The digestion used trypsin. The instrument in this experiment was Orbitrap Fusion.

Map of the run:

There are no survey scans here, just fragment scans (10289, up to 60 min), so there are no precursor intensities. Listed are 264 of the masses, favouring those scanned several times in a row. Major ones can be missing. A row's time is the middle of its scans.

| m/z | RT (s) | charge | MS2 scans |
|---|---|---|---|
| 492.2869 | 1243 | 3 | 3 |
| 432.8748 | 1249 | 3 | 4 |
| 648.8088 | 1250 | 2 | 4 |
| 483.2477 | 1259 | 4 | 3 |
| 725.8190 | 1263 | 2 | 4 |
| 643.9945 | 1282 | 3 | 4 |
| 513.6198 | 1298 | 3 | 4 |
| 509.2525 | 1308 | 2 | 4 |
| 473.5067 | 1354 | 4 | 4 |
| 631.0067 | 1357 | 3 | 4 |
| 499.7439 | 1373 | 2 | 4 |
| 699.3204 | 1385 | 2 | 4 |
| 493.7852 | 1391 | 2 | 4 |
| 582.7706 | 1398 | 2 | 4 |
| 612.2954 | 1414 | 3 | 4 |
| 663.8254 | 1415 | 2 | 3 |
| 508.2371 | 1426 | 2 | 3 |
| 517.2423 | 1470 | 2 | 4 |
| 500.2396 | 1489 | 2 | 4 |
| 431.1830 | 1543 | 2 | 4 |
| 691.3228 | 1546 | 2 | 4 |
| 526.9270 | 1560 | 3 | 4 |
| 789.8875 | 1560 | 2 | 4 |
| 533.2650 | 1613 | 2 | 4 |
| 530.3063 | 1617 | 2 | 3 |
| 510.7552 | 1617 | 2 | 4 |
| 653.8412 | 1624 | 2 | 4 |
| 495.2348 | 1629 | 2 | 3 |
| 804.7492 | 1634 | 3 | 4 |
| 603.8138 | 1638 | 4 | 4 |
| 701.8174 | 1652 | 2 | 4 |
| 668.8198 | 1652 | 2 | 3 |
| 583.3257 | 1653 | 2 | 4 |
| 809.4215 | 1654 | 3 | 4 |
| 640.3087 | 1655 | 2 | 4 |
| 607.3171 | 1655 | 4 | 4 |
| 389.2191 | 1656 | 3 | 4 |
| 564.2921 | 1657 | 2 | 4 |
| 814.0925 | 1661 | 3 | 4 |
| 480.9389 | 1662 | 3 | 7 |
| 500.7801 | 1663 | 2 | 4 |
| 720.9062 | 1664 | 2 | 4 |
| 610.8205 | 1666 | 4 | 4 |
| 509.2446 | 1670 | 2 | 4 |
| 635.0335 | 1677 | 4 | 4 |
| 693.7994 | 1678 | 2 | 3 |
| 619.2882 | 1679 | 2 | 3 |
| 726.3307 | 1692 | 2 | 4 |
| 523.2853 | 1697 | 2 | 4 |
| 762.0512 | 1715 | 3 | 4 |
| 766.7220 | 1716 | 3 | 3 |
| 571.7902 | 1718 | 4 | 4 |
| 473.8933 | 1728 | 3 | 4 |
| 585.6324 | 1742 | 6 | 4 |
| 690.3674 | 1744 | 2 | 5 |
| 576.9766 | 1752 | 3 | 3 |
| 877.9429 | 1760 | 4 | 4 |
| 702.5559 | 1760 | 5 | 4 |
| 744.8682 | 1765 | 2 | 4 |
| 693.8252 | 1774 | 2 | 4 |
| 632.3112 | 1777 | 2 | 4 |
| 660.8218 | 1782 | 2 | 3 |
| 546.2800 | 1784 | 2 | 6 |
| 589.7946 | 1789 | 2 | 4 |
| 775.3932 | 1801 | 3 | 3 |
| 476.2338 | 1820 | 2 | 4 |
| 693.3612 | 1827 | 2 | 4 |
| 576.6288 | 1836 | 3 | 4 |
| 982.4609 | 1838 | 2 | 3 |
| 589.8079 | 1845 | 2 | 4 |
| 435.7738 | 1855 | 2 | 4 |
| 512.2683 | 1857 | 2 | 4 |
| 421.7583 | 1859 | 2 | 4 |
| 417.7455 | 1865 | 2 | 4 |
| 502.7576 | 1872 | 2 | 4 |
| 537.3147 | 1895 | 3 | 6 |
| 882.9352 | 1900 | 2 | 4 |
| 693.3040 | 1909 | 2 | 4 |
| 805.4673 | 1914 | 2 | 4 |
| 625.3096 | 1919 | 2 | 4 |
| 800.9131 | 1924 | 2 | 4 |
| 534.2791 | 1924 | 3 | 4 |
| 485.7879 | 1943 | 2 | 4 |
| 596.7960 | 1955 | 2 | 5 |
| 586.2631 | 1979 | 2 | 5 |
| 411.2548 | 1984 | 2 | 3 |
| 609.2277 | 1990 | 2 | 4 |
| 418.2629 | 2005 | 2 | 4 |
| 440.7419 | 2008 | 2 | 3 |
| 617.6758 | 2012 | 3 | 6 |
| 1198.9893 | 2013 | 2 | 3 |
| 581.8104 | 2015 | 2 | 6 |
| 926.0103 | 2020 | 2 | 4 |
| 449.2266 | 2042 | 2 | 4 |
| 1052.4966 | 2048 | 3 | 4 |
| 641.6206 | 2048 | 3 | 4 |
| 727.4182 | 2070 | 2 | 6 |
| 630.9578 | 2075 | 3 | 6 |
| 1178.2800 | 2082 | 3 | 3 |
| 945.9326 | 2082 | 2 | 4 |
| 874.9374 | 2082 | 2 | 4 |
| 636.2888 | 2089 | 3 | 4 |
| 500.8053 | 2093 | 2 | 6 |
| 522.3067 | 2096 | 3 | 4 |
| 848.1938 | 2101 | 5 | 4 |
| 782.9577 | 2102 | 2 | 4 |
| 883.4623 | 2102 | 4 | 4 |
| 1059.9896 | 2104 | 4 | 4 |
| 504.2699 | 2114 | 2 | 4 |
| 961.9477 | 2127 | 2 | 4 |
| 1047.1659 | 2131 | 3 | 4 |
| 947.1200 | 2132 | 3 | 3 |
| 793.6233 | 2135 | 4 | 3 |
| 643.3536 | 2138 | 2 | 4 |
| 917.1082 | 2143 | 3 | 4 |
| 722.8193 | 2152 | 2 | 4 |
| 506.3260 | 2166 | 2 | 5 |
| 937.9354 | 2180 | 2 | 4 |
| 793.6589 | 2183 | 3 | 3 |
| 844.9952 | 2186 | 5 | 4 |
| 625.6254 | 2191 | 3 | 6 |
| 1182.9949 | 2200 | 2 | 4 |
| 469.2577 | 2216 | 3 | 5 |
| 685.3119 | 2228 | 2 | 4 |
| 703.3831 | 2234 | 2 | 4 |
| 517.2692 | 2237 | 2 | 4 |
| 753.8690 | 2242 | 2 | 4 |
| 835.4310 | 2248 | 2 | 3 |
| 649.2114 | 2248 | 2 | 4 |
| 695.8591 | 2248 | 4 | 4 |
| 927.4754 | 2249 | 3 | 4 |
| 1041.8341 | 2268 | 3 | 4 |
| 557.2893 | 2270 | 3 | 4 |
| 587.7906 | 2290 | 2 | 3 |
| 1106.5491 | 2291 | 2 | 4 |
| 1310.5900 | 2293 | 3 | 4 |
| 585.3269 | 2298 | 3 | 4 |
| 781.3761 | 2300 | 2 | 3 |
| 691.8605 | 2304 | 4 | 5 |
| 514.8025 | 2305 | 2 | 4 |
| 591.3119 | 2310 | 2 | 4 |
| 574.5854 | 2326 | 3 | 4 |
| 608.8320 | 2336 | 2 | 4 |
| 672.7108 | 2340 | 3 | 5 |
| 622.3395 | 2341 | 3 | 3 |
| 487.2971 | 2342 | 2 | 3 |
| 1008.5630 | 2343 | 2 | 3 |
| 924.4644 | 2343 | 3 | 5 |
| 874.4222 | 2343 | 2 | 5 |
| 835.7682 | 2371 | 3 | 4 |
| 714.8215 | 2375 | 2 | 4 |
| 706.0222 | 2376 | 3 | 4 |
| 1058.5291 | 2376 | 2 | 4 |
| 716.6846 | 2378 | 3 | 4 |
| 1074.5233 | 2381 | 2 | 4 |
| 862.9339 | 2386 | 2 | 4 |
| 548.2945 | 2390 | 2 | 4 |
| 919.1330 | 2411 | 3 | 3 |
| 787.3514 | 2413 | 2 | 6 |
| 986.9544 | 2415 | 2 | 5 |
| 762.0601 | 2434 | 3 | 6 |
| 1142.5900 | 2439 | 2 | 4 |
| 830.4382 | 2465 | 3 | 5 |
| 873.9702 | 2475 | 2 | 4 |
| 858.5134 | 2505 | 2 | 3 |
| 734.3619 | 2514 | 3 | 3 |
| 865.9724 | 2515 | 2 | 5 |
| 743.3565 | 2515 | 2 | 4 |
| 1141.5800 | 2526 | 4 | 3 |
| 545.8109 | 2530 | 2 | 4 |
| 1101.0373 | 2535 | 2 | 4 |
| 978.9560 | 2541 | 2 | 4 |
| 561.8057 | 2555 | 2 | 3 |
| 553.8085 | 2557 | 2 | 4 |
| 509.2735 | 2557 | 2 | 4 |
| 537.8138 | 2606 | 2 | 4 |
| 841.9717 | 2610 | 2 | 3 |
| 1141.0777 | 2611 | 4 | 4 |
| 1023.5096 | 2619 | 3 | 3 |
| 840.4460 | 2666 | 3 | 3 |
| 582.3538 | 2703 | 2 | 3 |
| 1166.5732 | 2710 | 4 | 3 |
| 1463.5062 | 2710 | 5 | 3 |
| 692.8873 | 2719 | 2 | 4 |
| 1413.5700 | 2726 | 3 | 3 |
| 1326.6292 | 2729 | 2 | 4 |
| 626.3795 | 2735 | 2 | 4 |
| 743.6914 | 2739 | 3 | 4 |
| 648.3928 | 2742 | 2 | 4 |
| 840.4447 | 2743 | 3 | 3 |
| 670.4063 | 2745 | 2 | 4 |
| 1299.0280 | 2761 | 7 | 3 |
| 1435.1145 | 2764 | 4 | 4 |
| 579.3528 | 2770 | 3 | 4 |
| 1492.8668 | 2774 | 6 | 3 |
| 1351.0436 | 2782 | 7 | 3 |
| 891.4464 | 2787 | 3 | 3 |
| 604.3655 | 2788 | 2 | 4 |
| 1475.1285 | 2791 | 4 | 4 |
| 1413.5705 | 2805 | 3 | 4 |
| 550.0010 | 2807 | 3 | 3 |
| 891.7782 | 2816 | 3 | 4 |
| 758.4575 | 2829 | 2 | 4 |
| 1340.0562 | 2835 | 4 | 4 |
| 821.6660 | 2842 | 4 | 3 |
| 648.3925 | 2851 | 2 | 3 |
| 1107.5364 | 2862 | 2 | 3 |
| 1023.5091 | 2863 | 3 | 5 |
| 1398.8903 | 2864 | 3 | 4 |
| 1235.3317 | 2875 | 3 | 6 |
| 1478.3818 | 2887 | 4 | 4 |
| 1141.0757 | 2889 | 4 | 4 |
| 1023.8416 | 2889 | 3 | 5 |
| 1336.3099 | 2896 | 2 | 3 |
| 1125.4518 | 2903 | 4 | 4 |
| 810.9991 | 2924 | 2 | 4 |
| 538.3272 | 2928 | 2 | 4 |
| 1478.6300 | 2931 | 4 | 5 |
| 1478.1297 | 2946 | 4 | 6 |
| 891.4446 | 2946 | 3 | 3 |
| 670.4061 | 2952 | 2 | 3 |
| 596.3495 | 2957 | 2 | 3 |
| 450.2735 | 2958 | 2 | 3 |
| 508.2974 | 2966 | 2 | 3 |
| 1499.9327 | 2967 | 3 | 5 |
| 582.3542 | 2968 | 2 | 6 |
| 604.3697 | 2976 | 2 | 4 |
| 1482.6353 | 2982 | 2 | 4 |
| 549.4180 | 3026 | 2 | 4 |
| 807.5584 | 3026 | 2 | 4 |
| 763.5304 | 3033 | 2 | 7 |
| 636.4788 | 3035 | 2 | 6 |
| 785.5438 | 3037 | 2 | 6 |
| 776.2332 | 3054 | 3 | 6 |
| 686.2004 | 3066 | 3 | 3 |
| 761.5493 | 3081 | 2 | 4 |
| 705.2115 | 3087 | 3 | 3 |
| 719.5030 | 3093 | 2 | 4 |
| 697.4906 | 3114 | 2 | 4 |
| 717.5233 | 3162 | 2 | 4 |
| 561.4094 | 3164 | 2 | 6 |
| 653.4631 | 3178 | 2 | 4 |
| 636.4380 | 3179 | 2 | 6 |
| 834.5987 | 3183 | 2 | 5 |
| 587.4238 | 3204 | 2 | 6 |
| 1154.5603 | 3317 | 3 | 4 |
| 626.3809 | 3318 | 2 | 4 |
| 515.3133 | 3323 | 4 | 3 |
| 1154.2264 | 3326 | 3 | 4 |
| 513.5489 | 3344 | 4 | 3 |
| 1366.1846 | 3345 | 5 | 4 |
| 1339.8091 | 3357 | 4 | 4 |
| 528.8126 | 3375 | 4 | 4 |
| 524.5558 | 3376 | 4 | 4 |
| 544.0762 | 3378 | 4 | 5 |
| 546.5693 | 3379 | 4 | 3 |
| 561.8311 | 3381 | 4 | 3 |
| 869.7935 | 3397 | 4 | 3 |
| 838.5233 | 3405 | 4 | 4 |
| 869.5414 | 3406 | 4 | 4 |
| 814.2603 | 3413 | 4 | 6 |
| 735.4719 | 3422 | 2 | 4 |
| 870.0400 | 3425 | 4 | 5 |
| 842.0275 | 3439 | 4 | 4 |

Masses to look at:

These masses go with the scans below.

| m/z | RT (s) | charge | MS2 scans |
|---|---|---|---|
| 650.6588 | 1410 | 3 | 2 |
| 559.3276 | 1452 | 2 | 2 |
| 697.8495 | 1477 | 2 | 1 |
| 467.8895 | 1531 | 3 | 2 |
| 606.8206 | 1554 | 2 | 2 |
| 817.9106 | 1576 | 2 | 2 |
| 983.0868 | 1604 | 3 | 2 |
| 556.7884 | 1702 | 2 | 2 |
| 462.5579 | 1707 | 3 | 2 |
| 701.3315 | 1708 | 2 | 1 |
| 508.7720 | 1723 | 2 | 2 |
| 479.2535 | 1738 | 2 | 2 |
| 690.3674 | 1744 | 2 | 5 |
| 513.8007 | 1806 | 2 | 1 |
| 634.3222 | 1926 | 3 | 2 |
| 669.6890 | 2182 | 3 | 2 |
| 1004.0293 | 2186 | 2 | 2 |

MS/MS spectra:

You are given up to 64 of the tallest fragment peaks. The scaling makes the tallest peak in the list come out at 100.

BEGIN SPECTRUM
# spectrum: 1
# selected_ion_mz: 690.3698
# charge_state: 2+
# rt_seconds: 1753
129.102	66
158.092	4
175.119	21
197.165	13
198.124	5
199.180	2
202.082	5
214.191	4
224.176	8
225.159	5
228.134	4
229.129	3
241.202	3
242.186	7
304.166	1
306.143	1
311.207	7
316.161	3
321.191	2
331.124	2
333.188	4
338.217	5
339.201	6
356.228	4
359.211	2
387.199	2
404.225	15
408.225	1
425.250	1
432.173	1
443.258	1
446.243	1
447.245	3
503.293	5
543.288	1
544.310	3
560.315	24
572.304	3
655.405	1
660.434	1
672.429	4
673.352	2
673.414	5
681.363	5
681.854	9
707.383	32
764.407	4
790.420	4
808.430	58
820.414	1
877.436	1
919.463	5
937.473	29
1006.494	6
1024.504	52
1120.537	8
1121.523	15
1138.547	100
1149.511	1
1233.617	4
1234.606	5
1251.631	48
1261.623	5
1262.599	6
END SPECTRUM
Ion assignments:
  1138.55 y11
  808.43 y8
  1024.50 y10
  1251.63 y12
  707.38 y7
  937.47 y9
  560.32 y6
  175.12 y1
  404.23 y4
  1121.52 y11-NH3
  681.85 p-NH3++
  224.18 b2-H2O
  1120.54 y11-H2O
  242.19 b2
  1006.49 y10-H2O
  339.20 b3-NH3
  503.29 y5
  681.36 p-H2O++
  338.22 b3-H2O
  202.08 int. NS
  919.46 y9-H2O
  1234.61 y12-NH3
  225.16 b2-NH3
  790.42 y8-H2O
  214.19 a2
  158.09 y1-NH3
  333.19 y3
  356.23 b3
  1233.62 y12-H2O
  228.13 int. LN
  316.16 y3-NH3
  572.30 b5
  229.13 y2-NH3
  544.31 a5
  673.35 b6
  387.20 y4-NH3
  331.12 int. NSE
  820.41 b7
  304.17 int. FGV
  443.26 b4
  425.25 b4-H2O
  877.44 b8
  543.29 y6-NH3
  306.14 int. TFG
  432.17 int. NSET
Proposed peptides: {"KLNSETFGVASAR": "99%"}

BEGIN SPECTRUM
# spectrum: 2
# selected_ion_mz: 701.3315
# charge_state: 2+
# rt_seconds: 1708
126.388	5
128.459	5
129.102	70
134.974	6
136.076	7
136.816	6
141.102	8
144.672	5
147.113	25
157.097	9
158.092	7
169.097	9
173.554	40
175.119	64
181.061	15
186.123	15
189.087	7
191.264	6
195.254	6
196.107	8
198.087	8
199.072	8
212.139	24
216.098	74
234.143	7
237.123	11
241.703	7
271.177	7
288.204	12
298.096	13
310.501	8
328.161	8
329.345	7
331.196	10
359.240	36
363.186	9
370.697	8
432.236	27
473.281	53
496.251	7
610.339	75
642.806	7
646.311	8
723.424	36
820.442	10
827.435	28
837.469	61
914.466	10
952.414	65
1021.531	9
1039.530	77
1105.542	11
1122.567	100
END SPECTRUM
Ion assignments:
  1122.57 y10-CH4SO
  1039.53 y9
  610.34 y5
  216.10 b2
  175.12 y1
  837.47 y7
  473.28 y4
  723.42 y6
  359.24 y3
  288.20 y2
  820.44 y7-NH3
  199.07 b2-NH3
  198.09 b2-H2O
  271.18 y2-NH3
  158.09 y1-NH3
Proposed peptides: {"SQM(ox)SDNLHNAIR": "99%"}

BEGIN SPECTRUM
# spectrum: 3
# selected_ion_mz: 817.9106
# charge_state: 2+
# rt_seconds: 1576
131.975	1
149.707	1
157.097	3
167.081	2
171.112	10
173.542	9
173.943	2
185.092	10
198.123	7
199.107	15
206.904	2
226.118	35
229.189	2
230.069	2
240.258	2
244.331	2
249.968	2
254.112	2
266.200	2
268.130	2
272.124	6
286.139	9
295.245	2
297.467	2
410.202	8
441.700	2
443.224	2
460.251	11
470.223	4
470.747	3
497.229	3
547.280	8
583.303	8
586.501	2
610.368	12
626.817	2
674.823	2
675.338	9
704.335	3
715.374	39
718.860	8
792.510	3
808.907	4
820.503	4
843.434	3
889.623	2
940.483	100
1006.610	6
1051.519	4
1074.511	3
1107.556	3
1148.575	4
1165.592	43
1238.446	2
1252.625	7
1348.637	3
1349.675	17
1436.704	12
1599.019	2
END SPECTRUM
Ion assignments:
  940.48 y9
  1165.59 y11
  715.37 y7
  226.12 int. PQ
  1349.68 y13
  199.11 b2
  1436.70 y14
  460.25 y4
  171.11 a2
  185.09 int. PS
  286.14 b3
  675.34 y13++
  583.30 y11++
  718.86 y14++
  410.20 int. PSPQ
  547.28 y5
  198.12 int. PQ-CO
  1252.63 y12
  272.12 int. SPS
  1148.58 y11-NH3
  470.22 b5
  808.91 p-H2O++
  1051.52 y10-NH3
  470.75 y9++
  157.10 int. PS-CO
  843.43 y8
  254.11 int. SPS-H2O
  626.82 y12++
  268.13 b3-H2O
  167.08 int. PS-H2O
  443.22 y4-NH3
Proposed peptides: {"TPSPSPQPQPASPTSR": "99%"}
Probable second peptide in the scan: RPTAAIPIVSPHHADRPANSSEK [z=3] - b6 610.37, b8 820.50, y10 1074.51, y12 1348.64

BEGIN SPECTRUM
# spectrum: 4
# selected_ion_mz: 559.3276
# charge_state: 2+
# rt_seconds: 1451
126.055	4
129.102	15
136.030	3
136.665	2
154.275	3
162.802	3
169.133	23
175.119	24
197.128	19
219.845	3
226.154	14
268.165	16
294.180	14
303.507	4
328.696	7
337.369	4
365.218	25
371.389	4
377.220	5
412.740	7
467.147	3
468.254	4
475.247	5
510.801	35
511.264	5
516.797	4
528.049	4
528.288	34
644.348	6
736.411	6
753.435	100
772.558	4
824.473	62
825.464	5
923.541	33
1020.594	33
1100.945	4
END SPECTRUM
Ion assignments:
  753.44 y7
  824.47 y8
  510.80 y10++
  528.29 y5
  923.54 y9
  1020.59 y10
  365.22 b4
  175.12 y1
  169.13 int. PV-CO
  197.13 int. PV
  268.17 int. PVA
  294.18 b3
  226.15 int. PK
  328.70 y6++
  412.74 y8++
  736.41 y7-NH3
  511.26 y5-NH3
  377.22 y7++
Proposed peptides: {"PPVAPKPQGAR": "99%"}

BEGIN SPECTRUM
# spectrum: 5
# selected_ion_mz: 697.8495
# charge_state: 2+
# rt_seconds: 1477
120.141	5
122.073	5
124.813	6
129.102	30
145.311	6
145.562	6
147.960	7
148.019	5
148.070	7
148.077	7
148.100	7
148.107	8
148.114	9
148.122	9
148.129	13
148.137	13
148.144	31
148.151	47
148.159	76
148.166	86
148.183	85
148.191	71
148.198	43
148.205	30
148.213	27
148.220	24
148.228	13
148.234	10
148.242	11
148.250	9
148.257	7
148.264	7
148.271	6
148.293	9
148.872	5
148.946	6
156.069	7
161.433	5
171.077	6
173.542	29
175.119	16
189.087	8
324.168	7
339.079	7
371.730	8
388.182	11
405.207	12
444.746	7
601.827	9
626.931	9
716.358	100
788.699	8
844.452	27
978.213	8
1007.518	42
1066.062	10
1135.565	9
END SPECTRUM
Ion assignments:
  716.36 y6
  1007.52 y8
  844.45 y7
  175.12 y1
  405.21 y3
  388.18 b4
  1135.57 y9
  189.09 b2
  171.08 b2-H2O
Proposed peptides: {"TSAQYKPVDTER": "99%"}

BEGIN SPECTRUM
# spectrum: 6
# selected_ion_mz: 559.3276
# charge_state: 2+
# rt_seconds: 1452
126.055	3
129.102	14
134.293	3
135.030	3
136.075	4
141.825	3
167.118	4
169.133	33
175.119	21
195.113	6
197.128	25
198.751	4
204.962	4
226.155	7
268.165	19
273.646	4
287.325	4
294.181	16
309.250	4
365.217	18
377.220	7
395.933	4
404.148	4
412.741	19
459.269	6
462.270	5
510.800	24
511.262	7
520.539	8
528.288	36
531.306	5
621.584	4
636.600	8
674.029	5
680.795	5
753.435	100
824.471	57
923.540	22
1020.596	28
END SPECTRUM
Same precursor as scan 4 and at about the same time. Shared peaks include scan 4's y5, y7, y7++, y8, y8++, y9, y10 and y10++.
Ion assignments:
  753.44 y7
  824.47 y8
  528.29 y5
  169.13 int. PV-CO
  1020.60 y10
  197.13 int. PV
  510.80 y10++
  923.54 y9
  175.12 y1
  412.74 y8++
  268.17 int. PVA
  365.22 b4
  294.18 b3
  511.26 y5-NH3
  377.22 y7++
  226.16 int. PK
  195.11 b2
  462.27 b5
  167.12 a2
Proposed peptides: {"PPVAPKPQGAR": "99%"}

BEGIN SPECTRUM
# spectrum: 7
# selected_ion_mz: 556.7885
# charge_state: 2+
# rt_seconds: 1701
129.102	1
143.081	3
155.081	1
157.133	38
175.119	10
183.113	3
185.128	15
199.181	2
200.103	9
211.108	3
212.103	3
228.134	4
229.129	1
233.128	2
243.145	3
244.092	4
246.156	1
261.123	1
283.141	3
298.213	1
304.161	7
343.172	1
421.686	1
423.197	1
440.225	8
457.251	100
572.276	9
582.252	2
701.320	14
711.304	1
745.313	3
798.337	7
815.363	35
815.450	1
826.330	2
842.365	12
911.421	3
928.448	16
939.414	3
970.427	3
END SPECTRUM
Ion assignments:
  457.25 y4
  157.13 a2
  815.36 y7
  928.45 y8
  185.13 b2
  701.32 y6
  175.12 y1
  572.28 y5
  440.23 y4-NH3
  798.34 y7-NH3
  228.13 int. IN
  244.09 int. NE
  212.10 int. PN
  911.42 y8-NH3
  283.14 int. PNA
  229.13 y2-NH3
  343.17 y3-NH3
  246.16 y2
  298.21 b3
Proposed peptides: {"AIINEDPNAR": "99%"}

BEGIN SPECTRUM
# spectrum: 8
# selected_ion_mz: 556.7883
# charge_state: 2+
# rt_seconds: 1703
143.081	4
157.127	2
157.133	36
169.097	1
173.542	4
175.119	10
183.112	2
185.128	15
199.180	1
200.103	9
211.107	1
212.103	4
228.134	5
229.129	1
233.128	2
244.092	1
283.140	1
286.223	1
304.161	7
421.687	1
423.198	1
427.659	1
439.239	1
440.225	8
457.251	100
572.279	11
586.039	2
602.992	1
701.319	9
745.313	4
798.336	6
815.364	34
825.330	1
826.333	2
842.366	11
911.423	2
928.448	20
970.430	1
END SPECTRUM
Same precursor as scan 7 and at about the same time. The peaks in common include that scan's b2, y1, y4, y5, y6, y7 and y8.
Ion assignments:
  457.25 y4
  157.13 a2
  815.36 y7
  928.45 y8
  185.13 b2
  572.28 y5
  175.12 y1
  701.32 y6
  440.23 y4-NH3
  798.34 y7-NH3
  228.13 int. IN
  212.10 int. PN
  911.42 y8-NH3
  439.24 y4-H2O
  229.13 y2-NH3
  244.09 int. NE
  283.14 int. PNA
Proposed peptides: {"AIINEDPNAR": "99%"}

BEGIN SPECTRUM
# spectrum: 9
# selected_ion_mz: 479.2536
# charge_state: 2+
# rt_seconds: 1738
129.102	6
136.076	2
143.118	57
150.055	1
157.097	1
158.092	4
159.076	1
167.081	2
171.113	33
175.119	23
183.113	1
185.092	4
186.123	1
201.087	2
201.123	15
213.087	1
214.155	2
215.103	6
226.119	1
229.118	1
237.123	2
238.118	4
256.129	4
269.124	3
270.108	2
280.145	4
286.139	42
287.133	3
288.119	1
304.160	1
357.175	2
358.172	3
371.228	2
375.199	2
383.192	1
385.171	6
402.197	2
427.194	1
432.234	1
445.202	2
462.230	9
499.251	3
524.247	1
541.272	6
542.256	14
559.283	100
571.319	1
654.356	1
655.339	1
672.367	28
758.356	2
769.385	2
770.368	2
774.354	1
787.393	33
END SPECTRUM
Ion assignments:
  559.28 y5
  143.12 a2
  286.14 b3
  171.11 b2
  787.39 y7
  672.37 y6
  175.12 y1
  201.12 int. DI-CO
  542.26 y5-NH3
  462.23 y4
  385.17 int. PSAE
  541.27 y5-H2O
  215.10 int. VD
  238.12 int. PSA-H2O
  185.09 int. PS
  256.13 int. PSA
  280.15 y5++
  158.09 y1-NH3
  358.17 y3-NH3
  287.13 y2-NH3
  769.39 y7-H2O
  167.08 int. PS-H2O
  445.20 y4-NH3
  375.20 y3
  201.09 int. AE
  270.11 int. SAE-H2O
  770.37 y7-NH3
  288.12 int. SAE
  304.16 y2
  157.10 int. PS-CO
  655.34 y6-NH3
  229.12 int. DI
  159.08 int. SA
Proposed peptides: {"AVDIPSAER": "99%"}

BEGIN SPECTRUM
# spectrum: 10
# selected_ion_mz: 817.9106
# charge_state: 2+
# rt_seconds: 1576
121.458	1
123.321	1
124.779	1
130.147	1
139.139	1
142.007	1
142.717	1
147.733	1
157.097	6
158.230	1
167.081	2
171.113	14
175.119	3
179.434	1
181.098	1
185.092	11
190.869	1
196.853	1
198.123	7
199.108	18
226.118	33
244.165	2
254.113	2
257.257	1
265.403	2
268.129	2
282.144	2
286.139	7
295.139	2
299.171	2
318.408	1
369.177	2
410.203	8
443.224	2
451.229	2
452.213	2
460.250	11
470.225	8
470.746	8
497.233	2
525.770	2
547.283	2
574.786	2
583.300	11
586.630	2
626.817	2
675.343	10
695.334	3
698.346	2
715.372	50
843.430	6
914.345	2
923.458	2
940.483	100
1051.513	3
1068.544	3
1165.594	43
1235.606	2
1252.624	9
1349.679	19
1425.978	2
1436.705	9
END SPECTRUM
The same precursor as scan 3 and at about the same time. Shared peaks include that scan's y9++, y11, y11++, y12, y12++, y13, y13++ and y14.
Ion assignments:
  940.48 y9
  715.37 y7
  1165.59 y11
  226.12 int. PQ
  1349.68 y13
  199.11 b2
  171.11 a2
  583.30 y11++
  185.09 int. PS
  460.25 y4
  675.34 y13++
  1436.71 y14
  1252.62 y12
  470.75 y9++
  410.20 int. PSPQ
  470.23 b5
  286.14 b3
  198.12 int. PQ-CO
  157.10 int. PS-CO
  843.43 y8
  695.33 b7
  175.12 y1
  1068.54 y10
  1051.51 y10-NH3
  451.23 int. PQPQ
  698.35 y7-NH3
  547.28 y5
  626.82 y12++
  268.13 b3-H2O
  923.46 y9-NH3
  525.77 y10-H2O++
  443.22 y4-NH3
  1235.61 y12-NH3
  167.08 int. PS-H2O
  452.21 b5-H2O
  574.79 y11-NH3++
  369.18 int. PSPS
  282.14 int. PSP
  181.10 b2-H2O
Proposed peptides: {"TPSPSPQPQPASPTSR": "99%"}

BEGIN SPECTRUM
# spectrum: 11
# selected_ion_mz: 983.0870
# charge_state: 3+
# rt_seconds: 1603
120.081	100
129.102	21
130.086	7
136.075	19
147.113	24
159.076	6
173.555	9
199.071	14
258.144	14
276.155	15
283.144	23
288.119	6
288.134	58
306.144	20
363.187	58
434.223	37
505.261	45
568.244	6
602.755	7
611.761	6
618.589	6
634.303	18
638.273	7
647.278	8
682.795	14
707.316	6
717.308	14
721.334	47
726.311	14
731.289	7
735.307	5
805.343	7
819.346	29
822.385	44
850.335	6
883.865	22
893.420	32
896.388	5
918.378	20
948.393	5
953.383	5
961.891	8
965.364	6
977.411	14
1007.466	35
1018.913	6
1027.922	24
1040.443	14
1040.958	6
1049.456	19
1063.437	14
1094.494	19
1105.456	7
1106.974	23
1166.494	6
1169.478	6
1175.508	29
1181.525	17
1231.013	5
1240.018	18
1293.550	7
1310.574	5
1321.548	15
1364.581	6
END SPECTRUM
Ion assignments:
  120.08 immonium F
  288.13 b3-H2O
  363.19 y3
  721.33 y7
  505.26 y5
  822.39 y8
  434.22 y4
  1007.47 y10
  893.42 y9
  819.35 b15++
  1175.51 y23++
  1027.92 b19++
  147.11 y1
  1106.97 y22++
  883.87 b16++
  129.10 y1-H2O
  306.14 b3
  918.38 b17-H2O++
  1094.49 y11
  1049.46 y21++
  136.08 immonium Y
  1240.02 y24++
  634.30 y6
  1181.53 y12
  276.16 y2
  1321.55 y25++
  977.41 p-NH3+++
  258.14 y2-H2O
  682.80 b12++
  1063.44 b20++
  726.31 b13++
  647.28 b11++
  961.89 b18-H2O++
  1293.55 b11
  602.76 b10-H2O++
  1105.46 b21-NH3++
  130.09 y1-NH3
  638.27 b11-H2O++
  850.34 b7
  1364.58 b12
  1166.49 y23-H2O++
  611.76 b10++
  288.12 int. SEA
  707.32 a6
  965.36 b8
  1018.91 b19-H2O++
  159.08 b2
  735.31 b6
  1310.57 y13
  1231.01 y24-H2O++
Proposed peptides: {"GTFYEHDDRTAASGEESSNATSEAASEK": "99%"}

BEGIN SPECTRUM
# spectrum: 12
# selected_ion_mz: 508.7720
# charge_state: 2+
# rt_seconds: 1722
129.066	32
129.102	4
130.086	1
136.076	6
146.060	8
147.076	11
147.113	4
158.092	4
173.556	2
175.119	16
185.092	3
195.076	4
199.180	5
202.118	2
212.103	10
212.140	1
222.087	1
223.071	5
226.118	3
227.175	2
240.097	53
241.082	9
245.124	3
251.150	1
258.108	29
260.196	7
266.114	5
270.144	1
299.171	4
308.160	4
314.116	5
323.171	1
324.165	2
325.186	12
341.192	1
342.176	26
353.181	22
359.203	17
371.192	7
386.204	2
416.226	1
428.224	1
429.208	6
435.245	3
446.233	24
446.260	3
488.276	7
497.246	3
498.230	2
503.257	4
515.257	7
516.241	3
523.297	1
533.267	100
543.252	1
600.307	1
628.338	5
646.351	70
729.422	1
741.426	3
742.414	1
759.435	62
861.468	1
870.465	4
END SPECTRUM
Ion assignments:
  533.27 y5
  646.35 y6
  759.44 y7
  240.10 b2-H2O
  258.11 b2
  342.18 y3-NH3
  446.23 y4
  353.18 b3-H2O
  359.20 y3
  175.12 y1
  241.08 b2-NH3
  515.26 y5-H2O
  371.19 b3
  429.21 y4-NH3
  628.34 y6-H2O
  199.18 int. LL-CO
  870.47 y8-NH3
  158.09 y1-NH3
  741.43 y7-H2O
  245.12 y2-NH3
  435.25 y8-H2O++
  185.09 int. SP
  516.24 y5-NH3
  227.18 int. LL
  742.41 y7-NH3
  341.19 y3-H2O
  428.22 y4-H2O
Proposed peptides: {"EQLLSSPSR": "99%"}

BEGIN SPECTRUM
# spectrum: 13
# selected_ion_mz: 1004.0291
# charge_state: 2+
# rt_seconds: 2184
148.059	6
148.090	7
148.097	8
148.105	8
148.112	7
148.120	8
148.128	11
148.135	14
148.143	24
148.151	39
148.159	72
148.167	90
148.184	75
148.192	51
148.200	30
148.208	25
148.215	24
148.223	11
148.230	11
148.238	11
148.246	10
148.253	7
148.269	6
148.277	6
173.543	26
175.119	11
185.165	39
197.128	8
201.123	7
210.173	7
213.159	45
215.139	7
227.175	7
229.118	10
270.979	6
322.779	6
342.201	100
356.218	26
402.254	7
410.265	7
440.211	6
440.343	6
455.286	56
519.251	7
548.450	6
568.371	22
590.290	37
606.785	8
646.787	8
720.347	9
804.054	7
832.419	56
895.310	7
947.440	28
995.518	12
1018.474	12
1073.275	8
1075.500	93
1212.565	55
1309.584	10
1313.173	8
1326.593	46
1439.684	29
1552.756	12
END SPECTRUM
Ion assignments:
  342.20 b3
  1075.50 y10
  832.42 y7
  455.29 b4
  1212.57 y11
  1326.59 y12
  213.16 b2
  185.17 a2
  590.29 y5
  1439.68 y13
  947.44 y8
  356.22 int. EIL
  568.37 b5
  995.52 p-NH3++
  1018.47 y9
  1552.76 y14
  175.12 y1
  1309.58 y12-NH3
  229.12 int. VE
  720.35 y13++
  606.79 y11++
  201.12 int. VE-CO
  519.25 y4
  227.18 int. IL
Proposed peptides: {"IVEILLNHGADIEAQSER": "99%"}

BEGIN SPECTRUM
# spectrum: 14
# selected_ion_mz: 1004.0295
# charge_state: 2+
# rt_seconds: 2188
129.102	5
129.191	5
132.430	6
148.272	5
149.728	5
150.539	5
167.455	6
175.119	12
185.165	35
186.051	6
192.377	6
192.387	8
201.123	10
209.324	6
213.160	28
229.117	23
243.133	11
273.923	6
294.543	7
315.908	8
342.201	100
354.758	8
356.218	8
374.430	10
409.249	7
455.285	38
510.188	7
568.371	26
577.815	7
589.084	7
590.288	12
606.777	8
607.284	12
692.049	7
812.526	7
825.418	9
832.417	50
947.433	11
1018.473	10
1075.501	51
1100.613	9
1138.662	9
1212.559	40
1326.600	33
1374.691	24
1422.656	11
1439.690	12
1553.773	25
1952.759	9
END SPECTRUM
Same precursor as scan 13 and at about the same time. Shared peaks include that scan's y7, y8, y9, y10, y11, y11++, y12 and y13.
Ion assignments:
  342.20 b3
  1075.50 y10
  832.42 y7
  1212.56 y11
  455.29 b4
  185.17 a2
  1326.60 y12
  213.16 b2
  568.37 b5
  229.12 int. VE
  1439.69 y13
  590.29 y5
  175.12 y1
  1422.66 y13-NH3
  243.13 int. EI
  947.43 y8
  1018.47 y9
  201.12 int. VE-CO
  356.22 int. EIL
  606.78 y11++
Proposed peptides: {"IVEILLNHGADIEAQSER": "99%"}

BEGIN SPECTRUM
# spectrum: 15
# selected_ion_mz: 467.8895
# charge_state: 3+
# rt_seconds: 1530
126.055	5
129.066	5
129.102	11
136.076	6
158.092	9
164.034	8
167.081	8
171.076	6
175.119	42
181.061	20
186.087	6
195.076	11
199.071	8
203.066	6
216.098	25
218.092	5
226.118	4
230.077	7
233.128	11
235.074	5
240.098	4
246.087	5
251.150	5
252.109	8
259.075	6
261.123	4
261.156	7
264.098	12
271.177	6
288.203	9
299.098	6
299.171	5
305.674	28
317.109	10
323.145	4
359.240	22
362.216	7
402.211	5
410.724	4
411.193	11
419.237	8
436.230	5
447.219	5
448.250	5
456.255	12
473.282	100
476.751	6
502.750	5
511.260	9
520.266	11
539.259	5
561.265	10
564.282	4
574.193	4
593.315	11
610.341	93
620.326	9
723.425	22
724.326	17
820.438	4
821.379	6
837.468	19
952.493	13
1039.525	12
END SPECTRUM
The same neutral mass as scan 2, in a different charge state, but 3 min earlier. The peaks in common include that scan's y1, y2, y3, y4, y5, y6, y7 and y9.
Ion assignments:
  473.28 y4
  610.34 y5
  175.12 y1
  305.67 y5++
  216.10 b2
  723.43 y6
  359.24 y3
  837.47 y7
  952.49 y8
  1039.53 y9
  456.26 y4-NH3
  593.32 y5-NH3
  520.27 y9++
  317.11 int. SDN
  288.20 y2
  511.26 y9-H2O++
  158.09 y1-NH3
  199.07 b2-NH3
  252.11 int. HN
  419.24 y7++
  362.22 y6++
  230.08 int. DN
  203.07 int. SD
  299.10 int. SDN-H2O
  476.75 y8++
  271.18 y2-NH3
  186.09 int. NA
  299.17 int. NAI
  436.23 int. LHNA
  251.15 int. LH
  235.07 int. M(ox)S
  410.72 y7-NH3++
  323.15 int. HNA
  820.44 y7-NH3
Proposed peptides: {"SQM(ox)SDNLHNAIR": "99%"}

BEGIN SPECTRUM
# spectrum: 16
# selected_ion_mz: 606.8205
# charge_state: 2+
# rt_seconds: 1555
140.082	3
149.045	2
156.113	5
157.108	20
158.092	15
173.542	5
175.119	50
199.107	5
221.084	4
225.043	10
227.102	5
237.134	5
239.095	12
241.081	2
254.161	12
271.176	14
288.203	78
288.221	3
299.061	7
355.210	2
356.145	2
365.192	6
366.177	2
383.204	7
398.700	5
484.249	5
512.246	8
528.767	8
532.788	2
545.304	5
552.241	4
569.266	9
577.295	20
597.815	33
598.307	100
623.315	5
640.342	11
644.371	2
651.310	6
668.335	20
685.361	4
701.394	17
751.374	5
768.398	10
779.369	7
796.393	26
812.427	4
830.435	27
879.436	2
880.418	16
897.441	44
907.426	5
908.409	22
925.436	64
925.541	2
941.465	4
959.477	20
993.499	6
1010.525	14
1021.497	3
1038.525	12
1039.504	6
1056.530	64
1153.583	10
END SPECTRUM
Ion assignments:
  598.31 p-NH3++
  288.20 y2
  1056.53 y9
  925.44 b8
  175.12 y1
  897.44 a8
  597.82 p-H2O++
  830.44 y7
  796.39 b7
  908.41 b8-NH3
  157.11 y1-H2O
  959.48 y8
  668.34 b6
  701.39 y6
  158.09 y1-NH3
  271.18 y2-NH3
  1010.53 a9
  1038.53 b9
  254.16 b2
  640.34 a6
  768.40 a7
  569.27 b5
  528.77 y9++
  512.25 b4
  779.37 b7-NH3
  383.20 b3
  651.31 b6-NH3
  365.19 b3-H2O
  1039.50 y9-NH3
  907.43 b8-H2O
  545.30 y4
  199.11 int. PE-CO
  237.13 b2-NH3
  227.10 int. PE
  484.25 a4
  398.70 b7++
  552.24 b5-NH3
  941.47 y8-H2O
  812.43 y7-H2O
  1021.50 b9-NH3
  356.15 int. PEE
  644.37 y5
  366.18 b3-NH3
  355.21 a3
Proposed peptides: {"RPEEGVQELR": "99%"}

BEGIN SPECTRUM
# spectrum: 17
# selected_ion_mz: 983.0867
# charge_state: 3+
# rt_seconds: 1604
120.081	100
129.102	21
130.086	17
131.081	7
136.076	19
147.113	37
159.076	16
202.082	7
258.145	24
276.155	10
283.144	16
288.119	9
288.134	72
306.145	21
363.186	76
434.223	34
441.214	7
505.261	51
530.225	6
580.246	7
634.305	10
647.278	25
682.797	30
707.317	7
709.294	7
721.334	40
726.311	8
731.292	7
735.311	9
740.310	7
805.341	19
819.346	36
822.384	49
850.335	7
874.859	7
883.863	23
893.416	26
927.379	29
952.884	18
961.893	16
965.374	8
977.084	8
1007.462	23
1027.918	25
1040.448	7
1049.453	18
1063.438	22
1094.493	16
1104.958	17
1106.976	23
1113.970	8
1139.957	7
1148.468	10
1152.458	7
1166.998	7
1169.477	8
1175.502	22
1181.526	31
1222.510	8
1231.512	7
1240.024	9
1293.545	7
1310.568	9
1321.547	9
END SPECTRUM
Same precursor as scan 11 and at about the same time. Recurring here: that scan's y11, y12, y13, y21++, y22++, y23++, y24++ and y25++.
Ion assignments:
  120.08 immonium F
  363.19 y3
  288.13 b3-H2O
  505.26 y5
  822.38 y8
  721.33 y7
  147.11 y1
  819.35 b15++
  434.22 y4
  1181.53 y12
  682.80 b12++
  927.38 b17++
  893.42 y9
  1027.92 b19++
  647.28 b11++
  258.15 y2-H2O
  1106.98 y22++
  883.86 b16++
  1007.46 y10
  1175.50 y23++
  1063.44 b20++
  306.15 b3
  129.10 y1-H2O
  136.08 immonium Y
  1049.45 y21++
  1104.96 b21-H2O++
  130.09 y1-NH3
  961.89 b18-H2O++
  1094.49 y11
  159.08 b2
  276.16 y2
  634.31 y6
  1148.47 b22-H2O++
  1240.02 y24++
  1321.55 y25++
  288.12 int. SEA
  735.31 b6
  1310.57 y13
  977.08 p-H2O+++
  1222.51 b10
  726.31 b13++
  1113.97 b21++
  1040.45 y21-H2O++
  1293.55 b11
  1167.00 y23-NH3++
  850.34 b7
  740.31 y15-NH3++
  874.86 b16-H2O++
  131.08 a2
  202.08 int. SN
  1231.51 y24-NH3++
  707.32 a6
Proposed peptides: {"GTFYEHDDRTAASGEESSNATSEAASEK": "99%"}

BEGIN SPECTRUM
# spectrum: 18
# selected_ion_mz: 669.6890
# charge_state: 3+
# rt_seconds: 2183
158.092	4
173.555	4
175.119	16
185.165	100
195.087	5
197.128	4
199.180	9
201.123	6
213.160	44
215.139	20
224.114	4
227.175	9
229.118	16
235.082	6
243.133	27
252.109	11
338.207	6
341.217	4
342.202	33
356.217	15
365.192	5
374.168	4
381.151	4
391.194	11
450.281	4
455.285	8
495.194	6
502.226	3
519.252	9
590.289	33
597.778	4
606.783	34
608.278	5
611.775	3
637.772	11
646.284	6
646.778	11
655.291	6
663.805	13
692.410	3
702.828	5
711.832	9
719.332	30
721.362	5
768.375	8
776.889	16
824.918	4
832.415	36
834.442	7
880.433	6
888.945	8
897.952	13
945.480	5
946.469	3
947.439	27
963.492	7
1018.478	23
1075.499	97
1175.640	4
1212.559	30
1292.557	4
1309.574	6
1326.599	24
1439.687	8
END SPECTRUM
Same neutral mass as scan 14, in a different charge state and at about the same time. Recurring here: scan 14's y7, y8, y9, y10, y11, y11++, y12 and y13.
Ion assignments:
  185.17 a2
  1075.50 y10
  213.16 b2
  832.42 y7
  606.78 y11++
  590.29 y5
  342.20 b3
  719.33 y6
  1212.56 y11
  947.44 y8
  243.13 int. EI
  1326.60 y12
  1018.48 y9
  215.14 int. EI-CO
  175.12 y1
  229.12 int. VE
  776.89 y14++
  356.22 int. EIL
  897.95 y16++
  663.81 y12++
  252.11 int. NH
  391.19 y3
  519.25 y4
  711.83 y13-NH3++
  199.18 int. IL-CO
  227.18 int. IL
  1439.69 y13
  768.38 y14-NH3++
  455.29 b4
  888.95 y16-H2O++
  1309.57 y12-NH3
  201.12 int. VE-CO
  338.21 int. EIL-H2O
  655.29 y12-NH3++
  195.09 int. HG
  365.19 int. LNH
  824.92 y15-NH3++
  224.11 int. NH-CO
  597.78 y11-H2O++
  381.15 int. HGAD
  1175.64 b11
  341.22 int. LLN
  158.09 y1-NH3
  374.17 y3-NH3
  502.23 y4-NH3
Proposed peptides: {"IVEILLNHGADIEAQSER": "99%"}

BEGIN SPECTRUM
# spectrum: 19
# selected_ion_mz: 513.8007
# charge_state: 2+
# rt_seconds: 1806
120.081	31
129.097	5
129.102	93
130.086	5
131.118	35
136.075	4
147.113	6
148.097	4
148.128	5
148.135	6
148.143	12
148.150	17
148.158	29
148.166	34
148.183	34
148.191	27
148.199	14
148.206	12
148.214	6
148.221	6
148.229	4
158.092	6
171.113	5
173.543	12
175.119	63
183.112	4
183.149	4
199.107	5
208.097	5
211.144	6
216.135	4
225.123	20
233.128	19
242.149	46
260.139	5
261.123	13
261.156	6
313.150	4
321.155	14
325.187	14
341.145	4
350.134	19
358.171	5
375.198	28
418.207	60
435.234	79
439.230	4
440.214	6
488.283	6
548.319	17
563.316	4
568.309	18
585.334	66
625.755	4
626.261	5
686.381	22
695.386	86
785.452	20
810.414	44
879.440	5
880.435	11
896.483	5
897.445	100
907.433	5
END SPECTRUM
Ion assignments:
  129.10 y1-H2O
  585.33 y5
  242.15 b2
  375.20 y3
  686.38 y6
  785.45 y7
  225.12 b2-NH3
  568.31 y5-NH3
  261.16 y2
  488.28 y4
  147.11 y1
  896.48 y8-NH3
  130.09 y1-NH3
  358.17 y3-NH3
Proposed peptides: {"LQVTPLNNK": "99%"}
Probable second peptide in the scan: KSDFIPYR [z=2] - y1 175.12, b2 216.14, y3 435.23, y4 548.32, y5 695.39, y6 810.41, y7 897.45

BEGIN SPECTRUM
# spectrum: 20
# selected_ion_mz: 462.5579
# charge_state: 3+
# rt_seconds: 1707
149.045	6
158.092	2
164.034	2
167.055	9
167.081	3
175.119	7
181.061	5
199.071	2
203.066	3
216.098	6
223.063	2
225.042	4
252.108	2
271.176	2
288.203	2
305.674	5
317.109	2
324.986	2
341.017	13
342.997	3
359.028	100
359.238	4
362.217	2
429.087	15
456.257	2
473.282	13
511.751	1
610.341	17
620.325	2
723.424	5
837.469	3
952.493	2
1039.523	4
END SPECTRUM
Compared with scan 15, the neutral mass is about 15.99 Da lighter. The peaks in common include that scan's y4, y5, y5++, y6, y6++, y7, y8 and y9.
Ion assignments:
  610.34 y5
  473.28 y4
  175.12 y1
  216.10 b2
  305.67 y5++
  723.42 y6
  359.24 y3
  1039.52 y9
  837.47 y7
  317.11 int. SDN
  952.49 y8
  456.26 y4-NH3
  288.20 y2
  271.18 y2-NH3
  362.22 y6++
  199.07 b2-NH3
  158.09 y1-NH3
  511.75 y9-NH3++
Proposed peptides: {"SQMSDNLHNAIR": "99%"}

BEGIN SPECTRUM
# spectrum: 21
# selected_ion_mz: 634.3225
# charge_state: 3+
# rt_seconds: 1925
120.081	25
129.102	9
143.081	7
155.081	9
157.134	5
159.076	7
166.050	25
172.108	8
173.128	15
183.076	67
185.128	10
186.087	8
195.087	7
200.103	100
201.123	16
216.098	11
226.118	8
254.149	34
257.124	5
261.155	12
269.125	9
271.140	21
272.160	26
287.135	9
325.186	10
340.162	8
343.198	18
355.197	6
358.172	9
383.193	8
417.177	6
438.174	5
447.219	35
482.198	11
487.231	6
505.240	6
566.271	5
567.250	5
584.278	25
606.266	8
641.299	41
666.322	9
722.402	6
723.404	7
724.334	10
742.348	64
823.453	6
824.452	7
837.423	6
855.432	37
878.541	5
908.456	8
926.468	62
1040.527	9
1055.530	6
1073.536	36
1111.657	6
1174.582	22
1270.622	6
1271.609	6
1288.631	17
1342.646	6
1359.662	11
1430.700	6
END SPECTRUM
Ion assignments:
  200.10 b2
  183.08 b2-NH3
  742.35 y7
  926.47 y9
  641.30 y6
  855.43 y8
  1073.54 y10
  447.22 y4
  254.15 int. ASL-H2O
  272.16 int. ASL
  120.08 immonium F
  584.28 y5
  1174.58 y11
  271.14 b3
  343.20 int. ASLA
  1288.63 y12
  201.12 int. SL
  173.13 int. SL-CO
  261.16 y2
  1359.66 y13
  216.10 int. NT
  724.33 y7-H2O
  185.13 int. LA
  129.10 y1-H2O
  358.17 b4
  269.13 int. QAS-H2O
  287.14 int. QAS
  908.46 y9-H2O
  340.16 b4-H2O
  172.11 a2
  186.09 int. AN
  159.08 int. AS
  143.08 int. AA
  195.09 int. GH
  1430.70 y14
  1055.53 y10-H2O
  837.42 y8-H2O
  1271.61 y12-NH3
  1270.62 y12-H2O
  1342.65 y13-NH3
  257.12 int. AAN
  438.17 int. HGEN
  157.13 int. LA-CO
  566.27 y5-H2O
  567.25 y5-NH3
Proposed peptides: {"AQASLAANTFAITGHGENK": "99%"}

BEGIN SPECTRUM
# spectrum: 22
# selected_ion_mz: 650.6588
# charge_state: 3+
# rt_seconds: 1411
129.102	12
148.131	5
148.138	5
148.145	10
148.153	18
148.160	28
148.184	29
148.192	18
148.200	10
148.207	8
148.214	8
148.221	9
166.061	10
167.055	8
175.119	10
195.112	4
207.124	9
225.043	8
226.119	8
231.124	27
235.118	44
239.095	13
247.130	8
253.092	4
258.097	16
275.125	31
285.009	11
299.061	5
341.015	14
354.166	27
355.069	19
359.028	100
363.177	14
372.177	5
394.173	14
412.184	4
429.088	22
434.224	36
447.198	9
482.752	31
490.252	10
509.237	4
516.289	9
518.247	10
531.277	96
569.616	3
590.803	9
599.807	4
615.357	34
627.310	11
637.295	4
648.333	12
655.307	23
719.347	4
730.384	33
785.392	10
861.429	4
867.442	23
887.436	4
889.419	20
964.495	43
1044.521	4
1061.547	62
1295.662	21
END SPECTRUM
Ion assignments:
  531.28 y10++
  1061.55 y10
  235.12 int. HP
  964.50 y9
  434.22 y8++
  615.36 y6
  730.38 y7
  482.75 y9++
  275.13 int. HH
  655.31 b5
  867.44 y8
  1295.66 y12
  889.42 b7
  363.18 b3-H2O
  648.33 y12++
  627.31 a5
  490.25 a4
  175.12 y1
  518.25 b4
  785.39 y14++
  516.29 y5
  447.20 int. PPHD
  590.80 y11-H2O++
  207.12 int. HP-CO
  247.13 int. HH-CO
  226.12 b2-H2O
  372.18 int. HHP
  412.18 int. HHH
  599.81 y11++
  637.30 b5-H2O
  509.24 int. HHHP
  1044.52 y10-NH3
  253.09 int. HD
  195.11 int. PP
  569.62 y15+++
Proposed peptides: {"DKHHHPHPPHDVNGVAR": "99%"}

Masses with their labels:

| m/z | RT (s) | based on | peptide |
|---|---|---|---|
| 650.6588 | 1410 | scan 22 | DKHHHPHPPHDVNGVAR |
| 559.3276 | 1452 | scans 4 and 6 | PPVAPKPQGAR |
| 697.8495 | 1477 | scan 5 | TSAQYKPVDTER |
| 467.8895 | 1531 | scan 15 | SQM(ox)SDNLHNAIR |
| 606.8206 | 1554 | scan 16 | RPEEGVQELR |
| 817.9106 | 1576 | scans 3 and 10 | TPSPSPQPQPASPTSR |
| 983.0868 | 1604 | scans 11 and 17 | GTFYEHDDRTAASGEESSNATSEAASEK |
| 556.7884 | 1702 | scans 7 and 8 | AIINEDPNAR |
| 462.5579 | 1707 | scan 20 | SQMSDNLHNAIR |
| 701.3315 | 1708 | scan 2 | SQM(ox)SDNLHNAIR |
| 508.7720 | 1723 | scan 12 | EQLLSSPSR |
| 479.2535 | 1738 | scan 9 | AVDIPSAER |
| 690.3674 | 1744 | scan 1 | KLNSETFGVASAR |
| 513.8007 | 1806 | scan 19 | LQVTPLNNK |
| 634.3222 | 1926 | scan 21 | AQASLAANTFAITGHGENK |
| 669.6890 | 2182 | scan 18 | IVEILLNHGADIEAQSER |
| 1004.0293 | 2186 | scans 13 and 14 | IVEILLNHGADIEAQSER |